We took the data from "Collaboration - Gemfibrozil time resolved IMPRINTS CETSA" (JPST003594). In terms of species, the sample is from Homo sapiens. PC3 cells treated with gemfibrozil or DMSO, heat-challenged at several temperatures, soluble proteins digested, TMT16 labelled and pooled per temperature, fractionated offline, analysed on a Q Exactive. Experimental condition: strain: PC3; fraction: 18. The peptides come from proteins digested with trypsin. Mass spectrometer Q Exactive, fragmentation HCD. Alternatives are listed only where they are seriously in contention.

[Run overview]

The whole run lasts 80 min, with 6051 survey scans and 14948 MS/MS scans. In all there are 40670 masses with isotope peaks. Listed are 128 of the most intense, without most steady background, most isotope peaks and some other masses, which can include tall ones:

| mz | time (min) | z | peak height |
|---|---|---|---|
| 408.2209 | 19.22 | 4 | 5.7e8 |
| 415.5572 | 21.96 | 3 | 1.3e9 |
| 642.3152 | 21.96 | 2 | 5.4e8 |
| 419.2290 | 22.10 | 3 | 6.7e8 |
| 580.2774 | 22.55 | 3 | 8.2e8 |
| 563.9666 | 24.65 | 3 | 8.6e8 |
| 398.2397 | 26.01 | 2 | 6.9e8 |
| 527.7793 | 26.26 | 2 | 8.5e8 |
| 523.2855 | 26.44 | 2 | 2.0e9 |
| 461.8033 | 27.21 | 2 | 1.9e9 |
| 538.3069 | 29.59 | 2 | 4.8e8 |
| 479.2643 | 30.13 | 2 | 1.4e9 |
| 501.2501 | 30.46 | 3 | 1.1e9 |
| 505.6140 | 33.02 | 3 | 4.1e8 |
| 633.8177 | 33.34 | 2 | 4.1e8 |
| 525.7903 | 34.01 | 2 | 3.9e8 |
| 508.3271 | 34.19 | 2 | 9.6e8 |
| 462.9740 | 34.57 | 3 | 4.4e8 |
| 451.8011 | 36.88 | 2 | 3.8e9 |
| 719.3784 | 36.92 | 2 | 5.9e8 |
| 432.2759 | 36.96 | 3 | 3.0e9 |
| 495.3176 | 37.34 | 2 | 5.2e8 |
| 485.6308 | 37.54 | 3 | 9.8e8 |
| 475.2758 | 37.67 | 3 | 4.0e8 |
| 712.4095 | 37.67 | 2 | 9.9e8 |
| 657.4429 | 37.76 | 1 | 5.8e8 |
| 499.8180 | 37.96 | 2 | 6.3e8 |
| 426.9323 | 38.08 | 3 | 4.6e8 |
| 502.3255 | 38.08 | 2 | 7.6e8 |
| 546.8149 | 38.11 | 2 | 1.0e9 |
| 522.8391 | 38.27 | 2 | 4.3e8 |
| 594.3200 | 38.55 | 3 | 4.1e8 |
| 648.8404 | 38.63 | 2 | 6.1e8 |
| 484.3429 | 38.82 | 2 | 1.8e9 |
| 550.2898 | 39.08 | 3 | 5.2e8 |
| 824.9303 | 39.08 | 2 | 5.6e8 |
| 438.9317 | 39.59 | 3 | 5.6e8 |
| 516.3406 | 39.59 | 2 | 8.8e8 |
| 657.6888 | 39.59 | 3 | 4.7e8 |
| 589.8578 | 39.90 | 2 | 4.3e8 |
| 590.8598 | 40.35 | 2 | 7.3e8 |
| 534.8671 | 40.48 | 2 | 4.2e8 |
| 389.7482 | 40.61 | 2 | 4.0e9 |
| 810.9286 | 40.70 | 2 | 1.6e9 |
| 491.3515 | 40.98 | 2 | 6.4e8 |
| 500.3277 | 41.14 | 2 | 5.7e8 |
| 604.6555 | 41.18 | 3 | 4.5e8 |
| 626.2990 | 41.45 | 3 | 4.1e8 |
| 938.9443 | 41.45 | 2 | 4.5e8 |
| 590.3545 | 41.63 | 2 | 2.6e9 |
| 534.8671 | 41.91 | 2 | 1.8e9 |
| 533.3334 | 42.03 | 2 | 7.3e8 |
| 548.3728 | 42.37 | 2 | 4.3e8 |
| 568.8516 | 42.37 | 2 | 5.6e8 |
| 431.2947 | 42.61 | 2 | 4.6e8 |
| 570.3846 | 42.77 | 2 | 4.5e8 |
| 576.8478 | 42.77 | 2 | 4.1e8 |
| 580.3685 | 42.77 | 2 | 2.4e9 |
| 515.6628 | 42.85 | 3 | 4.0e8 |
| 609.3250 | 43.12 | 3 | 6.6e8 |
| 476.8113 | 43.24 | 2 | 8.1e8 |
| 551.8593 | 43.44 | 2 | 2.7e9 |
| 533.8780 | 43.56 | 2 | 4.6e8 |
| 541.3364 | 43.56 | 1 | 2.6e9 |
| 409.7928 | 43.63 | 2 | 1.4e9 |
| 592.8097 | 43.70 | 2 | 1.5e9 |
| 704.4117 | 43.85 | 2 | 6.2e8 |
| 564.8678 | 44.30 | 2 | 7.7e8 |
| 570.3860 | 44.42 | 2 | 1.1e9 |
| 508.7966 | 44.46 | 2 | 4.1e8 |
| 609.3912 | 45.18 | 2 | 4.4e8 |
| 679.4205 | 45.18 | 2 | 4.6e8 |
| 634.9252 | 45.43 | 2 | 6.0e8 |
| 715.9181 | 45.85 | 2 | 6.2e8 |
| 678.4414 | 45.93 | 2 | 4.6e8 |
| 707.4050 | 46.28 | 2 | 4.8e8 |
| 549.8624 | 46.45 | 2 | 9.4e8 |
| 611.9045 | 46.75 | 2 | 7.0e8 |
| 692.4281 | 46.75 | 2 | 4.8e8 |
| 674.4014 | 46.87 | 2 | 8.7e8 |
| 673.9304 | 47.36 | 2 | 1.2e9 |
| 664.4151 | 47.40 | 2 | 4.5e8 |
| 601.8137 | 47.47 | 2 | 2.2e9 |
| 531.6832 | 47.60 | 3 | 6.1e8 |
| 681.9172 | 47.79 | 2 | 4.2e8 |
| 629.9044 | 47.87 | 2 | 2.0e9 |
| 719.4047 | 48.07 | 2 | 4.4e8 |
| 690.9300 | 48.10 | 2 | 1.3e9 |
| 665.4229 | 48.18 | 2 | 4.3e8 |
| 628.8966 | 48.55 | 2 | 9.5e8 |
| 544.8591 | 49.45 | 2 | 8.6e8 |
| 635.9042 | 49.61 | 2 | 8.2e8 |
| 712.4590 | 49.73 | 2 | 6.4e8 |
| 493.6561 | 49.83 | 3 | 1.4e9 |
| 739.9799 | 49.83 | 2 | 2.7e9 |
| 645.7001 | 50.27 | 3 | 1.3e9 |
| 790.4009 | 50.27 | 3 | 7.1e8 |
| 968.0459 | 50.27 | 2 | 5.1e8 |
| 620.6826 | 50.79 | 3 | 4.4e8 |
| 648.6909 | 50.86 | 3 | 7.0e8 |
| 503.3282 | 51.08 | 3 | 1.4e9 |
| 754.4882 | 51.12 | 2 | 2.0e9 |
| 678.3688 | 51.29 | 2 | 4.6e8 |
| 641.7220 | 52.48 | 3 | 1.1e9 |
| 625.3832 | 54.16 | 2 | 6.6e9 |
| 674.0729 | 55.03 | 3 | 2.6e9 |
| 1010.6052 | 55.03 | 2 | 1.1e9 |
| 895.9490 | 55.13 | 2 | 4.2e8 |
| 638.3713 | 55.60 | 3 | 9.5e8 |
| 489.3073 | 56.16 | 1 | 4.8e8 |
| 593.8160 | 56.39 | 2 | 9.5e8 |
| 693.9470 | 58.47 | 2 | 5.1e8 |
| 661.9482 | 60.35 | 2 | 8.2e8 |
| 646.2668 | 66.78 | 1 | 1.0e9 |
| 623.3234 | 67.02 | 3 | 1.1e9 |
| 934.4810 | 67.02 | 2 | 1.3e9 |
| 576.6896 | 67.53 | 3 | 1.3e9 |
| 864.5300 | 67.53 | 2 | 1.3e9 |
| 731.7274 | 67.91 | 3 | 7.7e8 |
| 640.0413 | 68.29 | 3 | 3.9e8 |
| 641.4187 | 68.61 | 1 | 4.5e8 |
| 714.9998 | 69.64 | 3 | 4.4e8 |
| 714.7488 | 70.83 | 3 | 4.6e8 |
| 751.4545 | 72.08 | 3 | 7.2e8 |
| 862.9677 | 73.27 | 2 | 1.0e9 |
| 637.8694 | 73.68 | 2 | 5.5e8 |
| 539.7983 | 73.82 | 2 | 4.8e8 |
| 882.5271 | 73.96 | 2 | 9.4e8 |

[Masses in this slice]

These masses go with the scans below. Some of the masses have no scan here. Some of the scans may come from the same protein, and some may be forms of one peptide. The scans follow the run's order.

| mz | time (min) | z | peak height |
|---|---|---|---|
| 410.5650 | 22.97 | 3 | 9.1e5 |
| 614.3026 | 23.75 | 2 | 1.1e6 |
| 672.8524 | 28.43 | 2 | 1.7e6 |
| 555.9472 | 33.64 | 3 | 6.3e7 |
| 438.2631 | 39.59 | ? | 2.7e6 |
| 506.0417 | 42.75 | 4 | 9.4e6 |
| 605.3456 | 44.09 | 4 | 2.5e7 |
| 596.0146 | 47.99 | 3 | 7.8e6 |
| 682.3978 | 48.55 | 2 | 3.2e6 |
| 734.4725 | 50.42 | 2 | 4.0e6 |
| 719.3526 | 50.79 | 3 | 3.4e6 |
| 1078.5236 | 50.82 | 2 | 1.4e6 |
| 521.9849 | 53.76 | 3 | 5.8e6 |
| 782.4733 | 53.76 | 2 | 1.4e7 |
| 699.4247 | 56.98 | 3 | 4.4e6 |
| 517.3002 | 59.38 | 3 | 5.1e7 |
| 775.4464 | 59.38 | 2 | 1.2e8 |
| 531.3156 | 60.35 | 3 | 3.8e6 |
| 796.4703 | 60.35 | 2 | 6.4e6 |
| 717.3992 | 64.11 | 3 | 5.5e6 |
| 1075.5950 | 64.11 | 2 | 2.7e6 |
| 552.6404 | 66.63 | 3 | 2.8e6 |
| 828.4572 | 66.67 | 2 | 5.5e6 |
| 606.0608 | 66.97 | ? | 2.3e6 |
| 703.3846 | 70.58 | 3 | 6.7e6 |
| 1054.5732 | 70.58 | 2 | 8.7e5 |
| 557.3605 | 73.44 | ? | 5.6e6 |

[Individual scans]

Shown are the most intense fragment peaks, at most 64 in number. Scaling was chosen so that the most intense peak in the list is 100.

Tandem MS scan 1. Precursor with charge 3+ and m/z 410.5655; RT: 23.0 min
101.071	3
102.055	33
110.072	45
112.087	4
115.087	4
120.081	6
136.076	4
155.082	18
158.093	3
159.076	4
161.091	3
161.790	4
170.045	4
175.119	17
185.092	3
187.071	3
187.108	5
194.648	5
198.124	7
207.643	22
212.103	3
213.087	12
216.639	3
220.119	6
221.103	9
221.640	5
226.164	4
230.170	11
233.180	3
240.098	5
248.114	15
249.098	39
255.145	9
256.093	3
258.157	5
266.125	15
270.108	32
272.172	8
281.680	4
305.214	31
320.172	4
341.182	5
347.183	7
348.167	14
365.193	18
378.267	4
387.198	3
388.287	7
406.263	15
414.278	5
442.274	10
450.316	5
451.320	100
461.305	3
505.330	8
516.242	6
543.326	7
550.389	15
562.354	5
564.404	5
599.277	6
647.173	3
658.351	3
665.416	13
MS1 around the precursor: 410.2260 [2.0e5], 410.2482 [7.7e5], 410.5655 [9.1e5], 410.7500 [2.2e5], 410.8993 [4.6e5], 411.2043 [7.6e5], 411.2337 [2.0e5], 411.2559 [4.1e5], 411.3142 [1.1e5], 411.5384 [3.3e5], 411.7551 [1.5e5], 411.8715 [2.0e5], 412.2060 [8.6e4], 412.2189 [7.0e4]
Putative IDs: no peptide assigned

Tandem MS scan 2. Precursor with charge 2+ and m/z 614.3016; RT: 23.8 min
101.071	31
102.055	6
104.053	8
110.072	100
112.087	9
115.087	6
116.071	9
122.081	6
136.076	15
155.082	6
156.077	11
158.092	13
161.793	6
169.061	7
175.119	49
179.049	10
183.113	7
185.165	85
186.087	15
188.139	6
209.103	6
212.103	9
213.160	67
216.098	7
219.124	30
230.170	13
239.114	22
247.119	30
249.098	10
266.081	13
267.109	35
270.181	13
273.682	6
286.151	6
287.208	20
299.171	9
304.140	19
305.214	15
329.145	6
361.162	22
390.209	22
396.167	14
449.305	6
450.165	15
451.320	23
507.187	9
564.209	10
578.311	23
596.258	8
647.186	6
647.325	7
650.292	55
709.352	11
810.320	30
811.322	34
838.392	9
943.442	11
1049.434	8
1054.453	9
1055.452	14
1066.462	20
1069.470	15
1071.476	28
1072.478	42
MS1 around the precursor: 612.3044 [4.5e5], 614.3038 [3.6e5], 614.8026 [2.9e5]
Putative IDs:
1. (tmtpro)-TGDMESQR [good]
From: Tubulin-specific chaperone C (TBCC, Q15814)
Marked peaks: 650.292 (y5), 175.119 (y1), 101.071 (imm. Q), 578.311 (b3), 390.209 (y3), 305.214 (whole tag), 158.092 (y1-NH3), 709.352 (b4), 838.392 (b5), 112.087 (imm. R-NH3), 104.053 (imm. M), 102.055 (imm. E), 286.151 (y2-NH3)

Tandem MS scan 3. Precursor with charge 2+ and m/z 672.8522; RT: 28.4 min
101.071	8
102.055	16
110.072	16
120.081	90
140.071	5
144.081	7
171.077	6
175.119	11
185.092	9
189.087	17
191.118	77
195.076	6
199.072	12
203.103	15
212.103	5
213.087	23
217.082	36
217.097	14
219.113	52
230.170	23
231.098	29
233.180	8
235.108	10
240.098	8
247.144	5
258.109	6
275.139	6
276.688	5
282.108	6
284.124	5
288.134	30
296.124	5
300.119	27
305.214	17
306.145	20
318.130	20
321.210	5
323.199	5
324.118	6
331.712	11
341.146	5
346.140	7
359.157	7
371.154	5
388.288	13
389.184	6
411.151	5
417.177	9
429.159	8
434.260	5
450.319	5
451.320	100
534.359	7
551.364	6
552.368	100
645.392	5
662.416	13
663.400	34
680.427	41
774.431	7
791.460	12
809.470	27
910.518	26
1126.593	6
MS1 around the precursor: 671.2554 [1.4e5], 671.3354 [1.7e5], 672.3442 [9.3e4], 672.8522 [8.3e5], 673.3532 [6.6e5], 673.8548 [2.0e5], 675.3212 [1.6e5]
Putative IDs:
1. AFSETEQTK(tmtpro) [firm]
From: eIF5-mimic protein 1 (BZW2, Q9Y6E2)
Marked peaks: 552.368 (y2), 451.320 (y1), 120.081 (imm. F), 191.118 (a2), 219.113 (b2), 680.427 (y3), 217.082 (internal SE), 663.400 (y3-NH3), 288.134 (b3-H2O), 231.098 (internal ET), 300.119 (internal SET-H2O), 809.470 (y4), 910.518 (y5), 213.087 (internal ET-H2O), 306.145 (b3), 318.130 (internal SET), 305.214 (whole tag), 189.087 (internal SE-CO), 102.055 (imm. E), 203.103 (internal ET-CO), 217.097 (internal FS-H2O), 662.416 (y3-H2O), 199.072 (internal SE-H2O), 791.460 (y4-H2O), 235.108 (internal FS), 417.177 (b4-H2O), 240.098 (internal EQ-H2O), 101.071 (imm. Q), 534.359 (y2-H2O), 359.157 (internal TEQ), 258.109 (internal EQ), 1126.593 (y7), 341.146 (internal TEQ-H2O)

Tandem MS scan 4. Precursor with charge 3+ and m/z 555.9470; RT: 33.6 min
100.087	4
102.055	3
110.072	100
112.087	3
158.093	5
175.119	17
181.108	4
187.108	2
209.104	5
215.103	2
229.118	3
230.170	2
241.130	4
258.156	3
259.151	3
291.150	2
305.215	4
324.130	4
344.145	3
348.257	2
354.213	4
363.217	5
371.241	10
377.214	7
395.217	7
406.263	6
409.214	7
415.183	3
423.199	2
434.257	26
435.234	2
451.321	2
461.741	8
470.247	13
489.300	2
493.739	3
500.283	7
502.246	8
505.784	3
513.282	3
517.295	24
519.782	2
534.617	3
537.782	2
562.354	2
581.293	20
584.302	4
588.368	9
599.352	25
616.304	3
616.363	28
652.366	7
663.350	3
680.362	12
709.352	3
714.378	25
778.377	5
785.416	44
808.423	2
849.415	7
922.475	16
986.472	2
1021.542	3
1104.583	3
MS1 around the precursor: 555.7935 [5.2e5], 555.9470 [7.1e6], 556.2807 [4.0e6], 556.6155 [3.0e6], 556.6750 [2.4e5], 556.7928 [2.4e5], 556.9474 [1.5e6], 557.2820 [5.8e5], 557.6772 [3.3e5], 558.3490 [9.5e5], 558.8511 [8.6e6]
Putative IDs:
1. (tmtpro)-EM(ox)VHADVELM(ox)R [firm]
From: GDP-mannose 4,6 dehydratase (GMDS, O60547)
Marked peaks: 110.072 (imm. H), 785.416 (y7-CH4SO), 616.363 (b3-CH4SO), 434.257 (b1), 714.378 (y6-CH4SO), 599.352 (y5-CH4SO), 517.295 (b2-CH4SO), 581.293 (b2), 175.119 (y1), 922.475 (y8-CH4SO), 680.362 (b3), 371.241 (y3-CH4SO), 502.246 (b6++), 461.741 (y8-CH4SO++), 500.283 (y4-CH4SO), 652.366 (a3), 409.214 (b4++), 849.415 (y7), 406.263 (a1), 209.104 (internal HA), 158.093 (y1-NH3), 778.377 (y6), 305.215 (whole tag), 324.130 (internal HAD), 181.108 (internal HA-CO), 1021.542 (y9-CH4SO), 663.350 (y5), 102.055 (imm. E), 229.118 (internal VE), 344.145 (internal DVE), 112.087 (imm. R-NH3), 258.156 (y2-CH4SO), 616.304 (b8++), 493.739 (y8++), 415.183 (internal ADVE), 534.617 (prec-CH4SO+++), 215.103 (internal DV), 187.108 (internal DV-CO), 423.199 (internal VHAD), 986.472 (y8)

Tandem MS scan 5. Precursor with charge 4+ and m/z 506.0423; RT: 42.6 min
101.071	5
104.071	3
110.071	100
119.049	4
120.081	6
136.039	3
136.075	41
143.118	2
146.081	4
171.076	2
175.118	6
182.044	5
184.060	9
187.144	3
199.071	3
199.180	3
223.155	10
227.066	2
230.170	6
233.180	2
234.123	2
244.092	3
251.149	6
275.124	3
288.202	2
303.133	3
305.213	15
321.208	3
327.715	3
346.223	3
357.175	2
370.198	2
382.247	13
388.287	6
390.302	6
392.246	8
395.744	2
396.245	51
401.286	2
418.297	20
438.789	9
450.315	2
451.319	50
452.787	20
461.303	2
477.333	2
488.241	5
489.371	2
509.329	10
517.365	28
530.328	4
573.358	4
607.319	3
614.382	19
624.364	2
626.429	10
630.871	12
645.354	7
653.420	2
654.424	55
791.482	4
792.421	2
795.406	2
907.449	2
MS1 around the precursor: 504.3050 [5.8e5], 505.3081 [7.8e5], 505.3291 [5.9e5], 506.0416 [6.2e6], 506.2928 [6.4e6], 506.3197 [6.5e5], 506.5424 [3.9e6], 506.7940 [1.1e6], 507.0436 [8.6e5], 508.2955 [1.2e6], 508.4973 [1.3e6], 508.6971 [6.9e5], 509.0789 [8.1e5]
Putative IDs:
1. (tmtpro)-LVHHILQDM(ox)YK(tmtpro) [firm]
From: THUMP domain-containing protein 1 (THUMPD1, Q9NXG2)
Marked peaks: 110.071 (imm. H), 654.424 (b3), 396.245 (b4++), 451.319 (y1), 136.075 (imm. Y), 517.365 (b2), 418.297 (b1), 452.787 (b5++), 614.382 (y2), 305.213 (whole tag), 630.871 (b8++), 626.429 (a3), 509.329 (b6++), 223.155 (internal HI-CO), 390.302 (a1), 251.149 (internal HI), 101.071 (imm. Q), 573.358 (b7++), 791.482 (b4), 327.715 (b3++), 275.124 (internal HH), 607.319 (y7-NH3++), 244.092 (internal QD), 489.371 (a2), 357.175 (internal LQD)

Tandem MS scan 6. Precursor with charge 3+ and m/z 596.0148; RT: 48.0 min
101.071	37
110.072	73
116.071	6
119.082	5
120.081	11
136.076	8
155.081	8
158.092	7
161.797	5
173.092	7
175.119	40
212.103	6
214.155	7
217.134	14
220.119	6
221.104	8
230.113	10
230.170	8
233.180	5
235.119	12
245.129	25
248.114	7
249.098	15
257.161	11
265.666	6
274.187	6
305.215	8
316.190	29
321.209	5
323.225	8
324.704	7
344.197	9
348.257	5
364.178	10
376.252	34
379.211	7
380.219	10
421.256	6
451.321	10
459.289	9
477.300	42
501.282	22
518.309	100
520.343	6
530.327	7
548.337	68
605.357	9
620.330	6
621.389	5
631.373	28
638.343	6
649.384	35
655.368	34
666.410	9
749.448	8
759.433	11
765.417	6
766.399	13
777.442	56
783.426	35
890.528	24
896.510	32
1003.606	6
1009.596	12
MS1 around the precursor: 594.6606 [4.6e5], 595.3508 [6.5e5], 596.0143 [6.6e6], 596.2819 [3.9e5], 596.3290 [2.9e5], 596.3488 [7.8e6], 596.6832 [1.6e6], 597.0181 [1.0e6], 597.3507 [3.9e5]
Putative IDs:
1. (tmtpro)-ATATQLLQHPFVR [firm]
From: Serine/threonine-protein kinase 4 (STK4, Q13043)
Marked peaks: 518.309 (y4), 110.072 (imm. H), 548.337 (b3), 777.442 (b5), 477.300 (b2), 175.119 (y1), 101.071 (imm. Q), 783.426 (y6), 649.384 (b4), 655.368 (y5), 376.252 (b1), 896.510 (y7), 631.373 (b4-H2O), 245.129 (internal PF), 890.528 (b6), 501.282 (y4-NH3), 217.134 (internal PF-CO), 766.399 (y6-NH3), 235.119 (internal HP), 1009.596 (y8), 120.081 (imm. F), 257.161 (y2-NH3), 759.433 (b5-H2O), 230.113 (internal TQ), 459.289 (b2-H2O), 344.197 (internal PFV), 305.215 (whole tag), 749.448 (a5), 155.081 (internal TA-H2O), 530.327 (b3-H2O), 379.211 (internal LQH), 158.092 (y1-NH3), 173.092 (internal TA), 274.187 (y2), 421.256 (y3), 1003.606 (b7), 520.343 (a3), 638.343 (y5-NH3), 212.103 (internal TQ-H2O), 621.389 (a4), 348.257 (a1)

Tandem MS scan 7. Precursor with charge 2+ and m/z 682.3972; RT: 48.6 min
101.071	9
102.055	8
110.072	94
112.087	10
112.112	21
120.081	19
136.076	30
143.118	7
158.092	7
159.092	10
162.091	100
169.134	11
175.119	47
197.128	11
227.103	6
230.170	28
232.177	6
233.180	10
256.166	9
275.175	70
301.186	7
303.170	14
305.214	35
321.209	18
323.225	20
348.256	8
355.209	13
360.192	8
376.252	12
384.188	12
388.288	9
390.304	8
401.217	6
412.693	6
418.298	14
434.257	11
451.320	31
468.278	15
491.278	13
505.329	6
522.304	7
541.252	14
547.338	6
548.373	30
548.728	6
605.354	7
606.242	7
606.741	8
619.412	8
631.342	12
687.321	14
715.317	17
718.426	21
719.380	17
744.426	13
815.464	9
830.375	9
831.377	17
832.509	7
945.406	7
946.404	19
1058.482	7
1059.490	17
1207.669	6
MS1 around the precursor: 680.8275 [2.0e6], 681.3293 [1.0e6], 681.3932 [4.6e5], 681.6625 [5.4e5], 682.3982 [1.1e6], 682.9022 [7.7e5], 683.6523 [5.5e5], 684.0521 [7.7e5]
Putative IDs: none found

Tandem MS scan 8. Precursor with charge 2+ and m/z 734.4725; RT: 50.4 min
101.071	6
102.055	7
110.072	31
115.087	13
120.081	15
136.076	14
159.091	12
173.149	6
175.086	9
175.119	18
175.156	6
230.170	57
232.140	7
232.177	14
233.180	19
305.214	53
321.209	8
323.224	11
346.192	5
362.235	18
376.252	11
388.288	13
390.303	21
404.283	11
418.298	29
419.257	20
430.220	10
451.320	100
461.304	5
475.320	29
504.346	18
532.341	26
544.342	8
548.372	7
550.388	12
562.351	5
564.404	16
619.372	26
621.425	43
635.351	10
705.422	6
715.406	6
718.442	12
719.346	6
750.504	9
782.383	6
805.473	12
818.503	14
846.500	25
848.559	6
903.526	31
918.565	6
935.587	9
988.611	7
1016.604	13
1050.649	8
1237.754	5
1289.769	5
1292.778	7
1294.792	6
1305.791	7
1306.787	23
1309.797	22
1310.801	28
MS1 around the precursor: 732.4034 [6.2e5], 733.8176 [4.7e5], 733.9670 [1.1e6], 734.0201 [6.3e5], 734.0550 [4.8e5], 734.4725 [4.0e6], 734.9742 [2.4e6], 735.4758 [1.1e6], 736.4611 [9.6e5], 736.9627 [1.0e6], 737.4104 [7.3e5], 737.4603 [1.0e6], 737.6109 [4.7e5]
Putative IDs:
1. (tmtpro)-IGSGVSIVK(tmtpro) [firm]
From: 4'-phosphopantetheine phosphatase (PANK4, Q9NVE7)
Marked peaks: 451.320 (y1), 305.214 (whole tag), 418.298 (b1), 475.320 (b2), 619.372 (b4), 390.303 (a1), 550.388 (y2), 718.442 (b5), 805.473 (b6), 750.504 (y4), 1050.649 (y8), 544.342 (b3-H2O), 918.565 (b7), 562.351 (b3)

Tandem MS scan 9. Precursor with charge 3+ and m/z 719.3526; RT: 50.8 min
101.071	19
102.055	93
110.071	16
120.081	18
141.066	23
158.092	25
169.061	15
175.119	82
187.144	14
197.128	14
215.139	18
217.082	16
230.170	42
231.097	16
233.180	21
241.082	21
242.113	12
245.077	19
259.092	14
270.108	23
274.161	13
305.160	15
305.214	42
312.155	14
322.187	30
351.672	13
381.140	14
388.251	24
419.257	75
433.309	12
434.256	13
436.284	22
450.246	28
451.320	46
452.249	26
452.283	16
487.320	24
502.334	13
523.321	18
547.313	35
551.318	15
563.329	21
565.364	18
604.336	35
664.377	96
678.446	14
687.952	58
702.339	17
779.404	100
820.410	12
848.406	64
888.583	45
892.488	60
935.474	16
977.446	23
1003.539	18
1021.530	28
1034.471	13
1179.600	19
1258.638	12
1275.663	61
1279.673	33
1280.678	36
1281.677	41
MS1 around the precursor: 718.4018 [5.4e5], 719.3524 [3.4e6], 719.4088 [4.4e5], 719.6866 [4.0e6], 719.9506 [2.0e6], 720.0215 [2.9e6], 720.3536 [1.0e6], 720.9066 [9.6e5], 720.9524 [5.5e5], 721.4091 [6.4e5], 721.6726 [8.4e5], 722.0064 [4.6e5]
Putative IDs:
1. (tmtpro)-NQGDEEGTEIDTLQFR [firm]
From: DNA-directed RNA polymerases I and III subunit RPAC1 (POLR1C, O15160)
Marked peaks: 779.404 (y6), 664.377 (y5), 102.055 (imm. E), 175.119 (y1), 419.257 (b1), 848.406 (b5), 892.488 (y7), 305.214 (whole tag), 547.313 (b2), 604.336 (b3), 322.187 (y2), 450.246 (y3), 1021.530 (y8), 158.092 (y1-NH3), 977.446 (b6), 563.329 (y4), 241.082 (internal EE-H2O), 101.071 (imm. Q), 245.077 (internal DE), 1179.600 (y10), 120.081 (imm. F), 215.139 (internal TL), 702.339 (b4-NH3), 231.097 (internal TE), 217.082 (internal DT), 305.160 (y2-NH3), 187.144 (internal TL-CO), 259.092 (internal EE), 197.128 (internal TL-H2O), 1034.471 (b7), 820.410 (a5)

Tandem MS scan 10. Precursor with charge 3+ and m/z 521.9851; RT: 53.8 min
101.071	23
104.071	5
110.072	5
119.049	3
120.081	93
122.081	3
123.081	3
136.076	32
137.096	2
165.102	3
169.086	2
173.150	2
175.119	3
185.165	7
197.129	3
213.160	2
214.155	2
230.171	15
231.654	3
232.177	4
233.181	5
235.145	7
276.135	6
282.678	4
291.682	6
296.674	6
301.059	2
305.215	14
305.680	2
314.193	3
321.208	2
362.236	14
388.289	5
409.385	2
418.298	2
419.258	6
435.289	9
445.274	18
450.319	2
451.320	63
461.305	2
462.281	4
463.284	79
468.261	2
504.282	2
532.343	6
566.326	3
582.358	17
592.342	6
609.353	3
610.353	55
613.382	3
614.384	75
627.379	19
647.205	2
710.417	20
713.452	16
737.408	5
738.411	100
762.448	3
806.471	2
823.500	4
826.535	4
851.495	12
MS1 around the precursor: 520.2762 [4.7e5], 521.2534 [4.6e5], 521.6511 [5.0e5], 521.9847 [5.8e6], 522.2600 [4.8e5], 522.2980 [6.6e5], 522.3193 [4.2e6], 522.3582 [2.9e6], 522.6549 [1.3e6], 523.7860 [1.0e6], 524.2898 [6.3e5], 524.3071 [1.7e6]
Putative IDs:
1. (tmtpro)-GTFQIVYK(tmtpro) [firm]
From: THUMP domain-containing protein 1 (THUMPD1, Q9NXG2)
Marked peaks: 738.411 (b4), 120.081 (imm. F), 463.284 (b2), 614.384 (y2), 451.320 (y1), 610.353 (b3), 136.076 (imm. Y), 101.071 (imm. Q), 710.417 (a4), 445.274 (b2-H2O), 582.358 (a3), 713.452 (y3), 305.215 (whole tag), 362.236 (b1), 851.495 (b5), 435.289 (a2), 185.165 (internal IV-CO), 592.342 (b3-H2O), 276.135 (internal FQ), 826.535 (y4), 823.500 (a5), 504.282 (internal QIVY), 213.160 (internal IV)

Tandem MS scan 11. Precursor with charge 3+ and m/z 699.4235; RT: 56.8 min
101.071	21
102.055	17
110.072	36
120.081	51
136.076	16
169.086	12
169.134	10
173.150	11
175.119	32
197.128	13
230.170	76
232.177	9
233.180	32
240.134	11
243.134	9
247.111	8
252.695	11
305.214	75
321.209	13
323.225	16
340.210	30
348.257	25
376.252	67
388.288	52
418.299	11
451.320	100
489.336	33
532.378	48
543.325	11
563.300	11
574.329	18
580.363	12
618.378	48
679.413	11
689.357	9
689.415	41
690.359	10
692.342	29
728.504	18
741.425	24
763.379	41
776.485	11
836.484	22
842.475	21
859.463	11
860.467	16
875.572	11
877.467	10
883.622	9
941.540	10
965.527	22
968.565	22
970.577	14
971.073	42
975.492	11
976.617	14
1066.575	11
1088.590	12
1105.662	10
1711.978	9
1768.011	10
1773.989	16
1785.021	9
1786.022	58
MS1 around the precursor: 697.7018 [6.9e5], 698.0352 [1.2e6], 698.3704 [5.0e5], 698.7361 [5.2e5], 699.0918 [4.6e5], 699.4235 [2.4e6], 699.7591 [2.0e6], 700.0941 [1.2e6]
Putative IDs:
1. (tmtpro)-ALEAFETFK(tmtpro)K(tmtpro) [firm]
From: Sorbitol dehydrogenase (SORD, Q00796)
Marked peaks: 451.320 (y1), 305.214 (whole tag), 376.252 (b1), 120.081 (imm. F), 618.378 (b3), 689.415 (b4), 489.336 (b2), 348.257 (a1), 836.484 (b5), 965.527 (b6), 102.055 (imm. E), 1066.575 (b7), 883.622 (y2)

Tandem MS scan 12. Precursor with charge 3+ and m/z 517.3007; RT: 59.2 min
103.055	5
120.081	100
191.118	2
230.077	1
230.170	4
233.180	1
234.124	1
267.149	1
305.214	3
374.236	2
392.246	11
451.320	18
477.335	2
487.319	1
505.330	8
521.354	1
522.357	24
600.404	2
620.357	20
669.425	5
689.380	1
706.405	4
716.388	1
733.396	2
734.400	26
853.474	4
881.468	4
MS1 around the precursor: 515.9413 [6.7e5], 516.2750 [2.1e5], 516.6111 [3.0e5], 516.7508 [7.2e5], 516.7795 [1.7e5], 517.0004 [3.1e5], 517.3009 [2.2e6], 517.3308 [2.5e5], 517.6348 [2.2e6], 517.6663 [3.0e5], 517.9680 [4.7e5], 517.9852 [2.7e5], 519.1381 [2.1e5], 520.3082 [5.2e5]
Putative IDs:
1. (tmtpro)-SLDNFFAK(tmtpro) [firm]
From: Protein CDV3 homolog (CDV3, Q9UKY7)
Marked peaks: 120.081 (imm. F), 734.400 (b4), 522.357 (y2), 620.357 (b3), 451.320 (y1), 392.246 (b1), 505.330 (b2), 669.425 (y3), 706.405 (a4), 853.474 (a5), 881.468 (b5), 305.214 (whole tag), 477.335 (a2), 487.319 (b2-H2O), 230.077 (internal DN), 716.388 (b4-H2O)

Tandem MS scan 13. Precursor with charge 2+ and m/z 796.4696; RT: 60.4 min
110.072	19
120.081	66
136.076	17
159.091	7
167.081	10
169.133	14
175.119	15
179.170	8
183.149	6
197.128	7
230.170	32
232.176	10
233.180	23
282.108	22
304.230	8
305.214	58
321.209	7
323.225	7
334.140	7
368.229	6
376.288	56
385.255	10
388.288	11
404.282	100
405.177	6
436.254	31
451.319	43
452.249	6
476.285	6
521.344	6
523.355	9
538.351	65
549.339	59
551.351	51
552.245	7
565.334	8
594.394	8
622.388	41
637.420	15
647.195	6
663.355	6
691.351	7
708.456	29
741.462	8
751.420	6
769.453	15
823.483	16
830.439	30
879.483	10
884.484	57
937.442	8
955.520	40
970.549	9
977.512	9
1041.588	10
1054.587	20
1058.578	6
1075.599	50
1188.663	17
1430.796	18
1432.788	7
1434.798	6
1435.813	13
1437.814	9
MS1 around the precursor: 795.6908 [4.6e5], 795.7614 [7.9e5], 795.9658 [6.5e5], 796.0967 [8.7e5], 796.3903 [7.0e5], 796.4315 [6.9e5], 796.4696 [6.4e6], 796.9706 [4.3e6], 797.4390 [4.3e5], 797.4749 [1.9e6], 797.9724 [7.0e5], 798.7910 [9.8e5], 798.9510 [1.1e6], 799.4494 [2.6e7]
Putative IDs:
1. (tmtpro)-VFAFDAVSK(tmtpro) [firm]
From: Probable E3 ubiquitin-protein ligase IRF2BPL (IRF2BPL, Q9H1B7)
Marked peaks: 404.282 (b1), 120.081 (imm. F), 538.351 (y2), 305.214 (whole tag), 884.484 (b5), 376.288 (a1), 551.351 (b2), 451.319 (y1), 622.388 (b3), 955.520 (b6), 708.456 (y4), 1054.587 (b7), 1188.663 (y8), 823.483 (y5), 637.420 (y3), 769.453 (b4), 1041.588 (y7), 970.549 (y6), 523.355 (a2), 741.462 (a4), 594.394 (a3), 334.140 (internal AFD), 405.177 (internal AFDA)

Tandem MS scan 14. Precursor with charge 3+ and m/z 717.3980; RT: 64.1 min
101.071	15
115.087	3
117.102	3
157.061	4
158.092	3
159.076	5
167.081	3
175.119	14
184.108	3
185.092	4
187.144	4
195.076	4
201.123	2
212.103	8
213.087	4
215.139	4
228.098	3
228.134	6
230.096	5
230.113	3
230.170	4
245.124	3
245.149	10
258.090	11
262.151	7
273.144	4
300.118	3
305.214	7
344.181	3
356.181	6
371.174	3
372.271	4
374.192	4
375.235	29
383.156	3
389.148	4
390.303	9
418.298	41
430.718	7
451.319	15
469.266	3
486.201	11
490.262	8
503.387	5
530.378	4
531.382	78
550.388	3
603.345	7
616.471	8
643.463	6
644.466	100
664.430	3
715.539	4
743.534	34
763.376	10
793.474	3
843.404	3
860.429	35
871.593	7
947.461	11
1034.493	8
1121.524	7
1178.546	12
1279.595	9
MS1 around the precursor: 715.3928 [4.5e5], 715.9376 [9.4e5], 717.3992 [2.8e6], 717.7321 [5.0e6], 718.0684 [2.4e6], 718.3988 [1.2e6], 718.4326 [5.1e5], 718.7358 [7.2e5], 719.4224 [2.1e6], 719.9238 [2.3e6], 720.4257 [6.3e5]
Putative IDs:
1. (tmtpro)-LLLVQTGSSSPC(cam)LDLSR [firm]
From: 4'-phosphopantetheine phosphatase (PANK4, Q9NVE7)
Marked peaks: 644.466 (b3), 531.382 (b2), 418.298 (b1), 860.429 (y7), 743.534 (b4), 375.235 (y3), 101.071 (imm. Q), 175.119 (y1), 1178.546 (y11), 258.090 (internal PC(cam)), 486.201 (internal PC(cam)LD), 947.461 (y8), 763.376 (y6), 1279.595 (y12), 390.303 (a1), 1034.493 (y9), 490.262 (y4), 616.471 (a3), 212.103 (internal QT-H2O), 603.345 (y5), 430.718 (y7++), 305.214 (whole tag), 262.151 (y2), 1121.524 (y10), 871.593 (b5), 228.134 (internal VQ), 159.076 (internal TG), 230.096 (internal PC(cam)-CO), 503.387 (a2), 185.092 (internal SP), 389.148 (internal C(cam)LD), 715.539 (a4), 158.092 (y1-NH3), 245.124 (y2-NH3), 167.081 (internal SP-H2O), 843.404 (y7-NH3), 371.174 (internal PC(cam)L), 230.113 (internal QT), 201.123 (internal LS)

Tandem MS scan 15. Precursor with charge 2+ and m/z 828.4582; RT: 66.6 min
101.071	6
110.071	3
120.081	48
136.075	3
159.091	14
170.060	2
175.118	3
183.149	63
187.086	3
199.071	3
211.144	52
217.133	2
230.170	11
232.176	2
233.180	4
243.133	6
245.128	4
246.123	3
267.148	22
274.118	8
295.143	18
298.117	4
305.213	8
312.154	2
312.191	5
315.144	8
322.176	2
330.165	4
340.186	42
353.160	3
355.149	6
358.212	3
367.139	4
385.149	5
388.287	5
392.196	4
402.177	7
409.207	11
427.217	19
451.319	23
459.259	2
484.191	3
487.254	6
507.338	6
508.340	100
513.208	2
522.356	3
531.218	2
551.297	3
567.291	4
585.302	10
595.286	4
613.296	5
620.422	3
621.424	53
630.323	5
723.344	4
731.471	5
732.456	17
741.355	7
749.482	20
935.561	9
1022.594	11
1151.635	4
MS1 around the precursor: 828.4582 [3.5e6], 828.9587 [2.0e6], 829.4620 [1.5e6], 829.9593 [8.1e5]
Putative IDs:
1. FFPLESWQIGK(tmtpro) [firm]
From: D-dopachrome decarboxylase (DDT, P30046)
Marked peaks: 508.340 (y2), 183.149 (internal PL-CO), 621.424 (y3), 211.144 (internal PL), 120.081 (imm. F), 340.186 (internal PLE), 451.319 (y1), 267.148 (a2), 749.482 (y4), 427.217 (internal PLES), 295.143 (b2), 732.456 (y4-NH3), 159.091 (imm. W), 1022.594 (y6), 935.561 (y5), 305.213 (whole tag), 315.144 (internal WQ), 274.118 (internal SW), 402.177 (internal SWQ), 741.355 (internal PLESWQ), 487.254 (internal FPLE), 101.071 (imm. Q), 243.133 (internal LE), 731.471 (y4-H2O), 613.296 (internal PLESW), 245.128 (internal FP), 330.165 (internal LES), 1151.635 (y7), 392.196 (b3), 246.123 (internal SW-CO), 358.212 (internal FPL), 322.176 (internal PLE-H2O), 312.154 (internal LES-H2O), 217.133 (internal FP-CO), 531.218 (internal ESWQ)

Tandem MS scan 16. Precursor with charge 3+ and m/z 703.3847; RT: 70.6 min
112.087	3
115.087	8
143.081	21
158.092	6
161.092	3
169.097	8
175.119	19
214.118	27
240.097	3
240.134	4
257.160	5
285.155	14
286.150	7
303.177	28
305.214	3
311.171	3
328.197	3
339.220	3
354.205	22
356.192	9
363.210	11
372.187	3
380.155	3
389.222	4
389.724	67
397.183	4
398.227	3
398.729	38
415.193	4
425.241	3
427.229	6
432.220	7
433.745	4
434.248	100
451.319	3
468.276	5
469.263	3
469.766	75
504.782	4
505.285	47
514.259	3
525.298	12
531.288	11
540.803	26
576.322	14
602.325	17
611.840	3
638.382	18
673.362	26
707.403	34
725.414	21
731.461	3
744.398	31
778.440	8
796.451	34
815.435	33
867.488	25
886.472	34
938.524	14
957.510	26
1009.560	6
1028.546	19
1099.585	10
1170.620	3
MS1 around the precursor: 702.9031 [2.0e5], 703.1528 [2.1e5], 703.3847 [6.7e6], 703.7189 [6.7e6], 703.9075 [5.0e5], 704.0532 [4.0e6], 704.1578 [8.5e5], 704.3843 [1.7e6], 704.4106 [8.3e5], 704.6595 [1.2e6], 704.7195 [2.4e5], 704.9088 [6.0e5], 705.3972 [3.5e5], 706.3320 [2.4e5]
Putative IDs:
1. (tmtpro)-YGLSAAAAAAAAAAAAVEQR [firm]
From: Probable E3 ubiquitin-protein ligase IRF2BPL (IRF2BPL, Q9H1B7)
Marked peaks: 707.403 (b4-H2O), 796.451 (b5), 886.472 (y9), 815.435 (y8), 744.398 (y7), 303.177 (y2), 214.118 (internal AAA), 957.510 (y10), 673.362 (y6), 867.488 (b6), 725.414 (b4), 143.081 (internal AA), 1028.546 (y11), 175.119 (y1), 638.382 (b3), 602.325 (y5), 938.524 (b7), 285.155 (internal AAAA), 525.298 (b2), 531.288 (y4), 1099.585 (y12), 115.087 (internal AA-CO), 778.440 (b5-H2O), 432.220 (y3), 286.150 (y2-NH3), 158.092 (y1-NH3), 1009.560 (b8), 468.276 (b1), 415.193 (y3-NH3), 112.087 (imm. R-NH3), 305.214 (whole tag), 1170.620 (y13), 514.259 (y4-NH3)

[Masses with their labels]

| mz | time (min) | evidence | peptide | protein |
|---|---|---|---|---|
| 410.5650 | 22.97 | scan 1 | unknown | - |
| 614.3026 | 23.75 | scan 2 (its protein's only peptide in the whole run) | (tmtpro)-TGDMESQR | TBCC (rests on one peptide) |
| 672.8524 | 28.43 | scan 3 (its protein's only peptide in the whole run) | AFSETEQTK(tmtpro) | BZW2 (rests on one peptide) |
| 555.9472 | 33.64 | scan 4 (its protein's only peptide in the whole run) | (tmtpro)-EM(ox)VHADVELM(ox)R | GMDS (rests on one peptide) |
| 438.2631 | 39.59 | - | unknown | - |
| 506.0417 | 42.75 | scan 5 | (tmtpro)-LVHHILQDM(ox)YK(tmtpro) | THUMPD1 |
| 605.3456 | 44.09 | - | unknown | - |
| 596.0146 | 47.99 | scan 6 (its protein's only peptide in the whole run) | (tmtpro)-ATATQLLQHPFVR | STK4 (rests on one peptide) |
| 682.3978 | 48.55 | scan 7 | unknown | - |
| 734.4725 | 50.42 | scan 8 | (tmtpro)-IGSGVSIVK(tmtpro) | PANK4 |
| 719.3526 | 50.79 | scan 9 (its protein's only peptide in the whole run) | (tmtpro)-NQGDEEGTEIDTLQFR | POLR1C (rests on one peptide) |
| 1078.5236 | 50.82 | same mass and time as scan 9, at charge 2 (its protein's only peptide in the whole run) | (tmtpro)-NQGDEEGTEIDTLQFR | POLR1C (rests on one peptide) |
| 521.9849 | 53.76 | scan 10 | (tmtpro)-GTFQIVYK(tmtpro) | THUMPD1 |
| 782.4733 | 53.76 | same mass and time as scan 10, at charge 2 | (tmtpro)-GTFQIVYK(tmtpro) | THUMPD1 |
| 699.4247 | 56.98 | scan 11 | (tmtpro)-ALEAFETFK(tmtpro)K(tmtpro) | SORD |
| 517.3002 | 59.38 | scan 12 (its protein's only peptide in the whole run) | (tmtpro)-SLDNFFAK(tmtpro) | CDV3 (rests on one peptide) |
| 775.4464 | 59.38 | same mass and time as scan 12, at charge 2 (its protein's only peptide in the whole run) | (tmtpro)-SLDNFFAK(tmtpro) | CDV3 (rests on one peptide) |
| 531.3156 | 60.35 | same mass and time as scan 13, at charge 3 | (tmtpro)-VFAFDAVSK(tmtpro) | IRF2BPL |
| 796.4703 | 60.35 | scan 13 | (tmtpro)-VFAFDAVSK(tmtpro) | IRF2BPL |
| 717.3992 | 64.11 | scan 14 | (tmtpro)-LLLVQTGSSSPC(cam)LDLSR | PANK4 |
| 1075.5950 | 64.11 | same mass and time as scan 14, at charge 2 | (tmtpro)-LLLVQTGSSSPC(cam)LDLSR | PANK4 |
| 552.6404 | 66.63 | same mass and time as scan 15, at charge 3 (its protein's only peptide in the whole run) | FFPLESWQIGK(tmtpro) | DDT (rests on one peptide) |
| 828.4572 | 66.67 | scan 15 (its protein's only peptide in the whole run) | FFPLESWQIGK(tmtpro) | DDT (rests on one peptide) |
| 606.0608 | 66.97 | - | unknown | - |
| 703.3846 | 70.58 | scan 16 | (tmtpro)-YGLSAAAAAAAAAAAAVEQR | IRF2BPL |
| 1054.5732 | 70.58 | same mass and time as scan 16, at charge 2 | (tmtpro)-YGLSAAAAAAAAAAAAVEQR | IRF2BPL |
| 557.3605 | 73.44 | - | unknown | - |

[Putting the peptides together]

- Scans 5 and 10: 2 peptides of THUMP domain-containing protein 1 (THUMPD1, Q9NXG2). These scans cover residues 140-150 and 194-201 of its 353 residues.
- Scans 8 and 14: 2 peptides of 4'-phosphopantetheine phosphatase (PANK4, Q9NVE7). These scans cover residues 194-202 and 688-704 of its 773 residues.
- Scans 13 and 16: 2 peptides of Probable E3 ubiquitin-protein ligase IRF2BPL (IRF2BPL, Q9H1B7). These scans cover residues 149-168 and 402-410 of its 796 residues.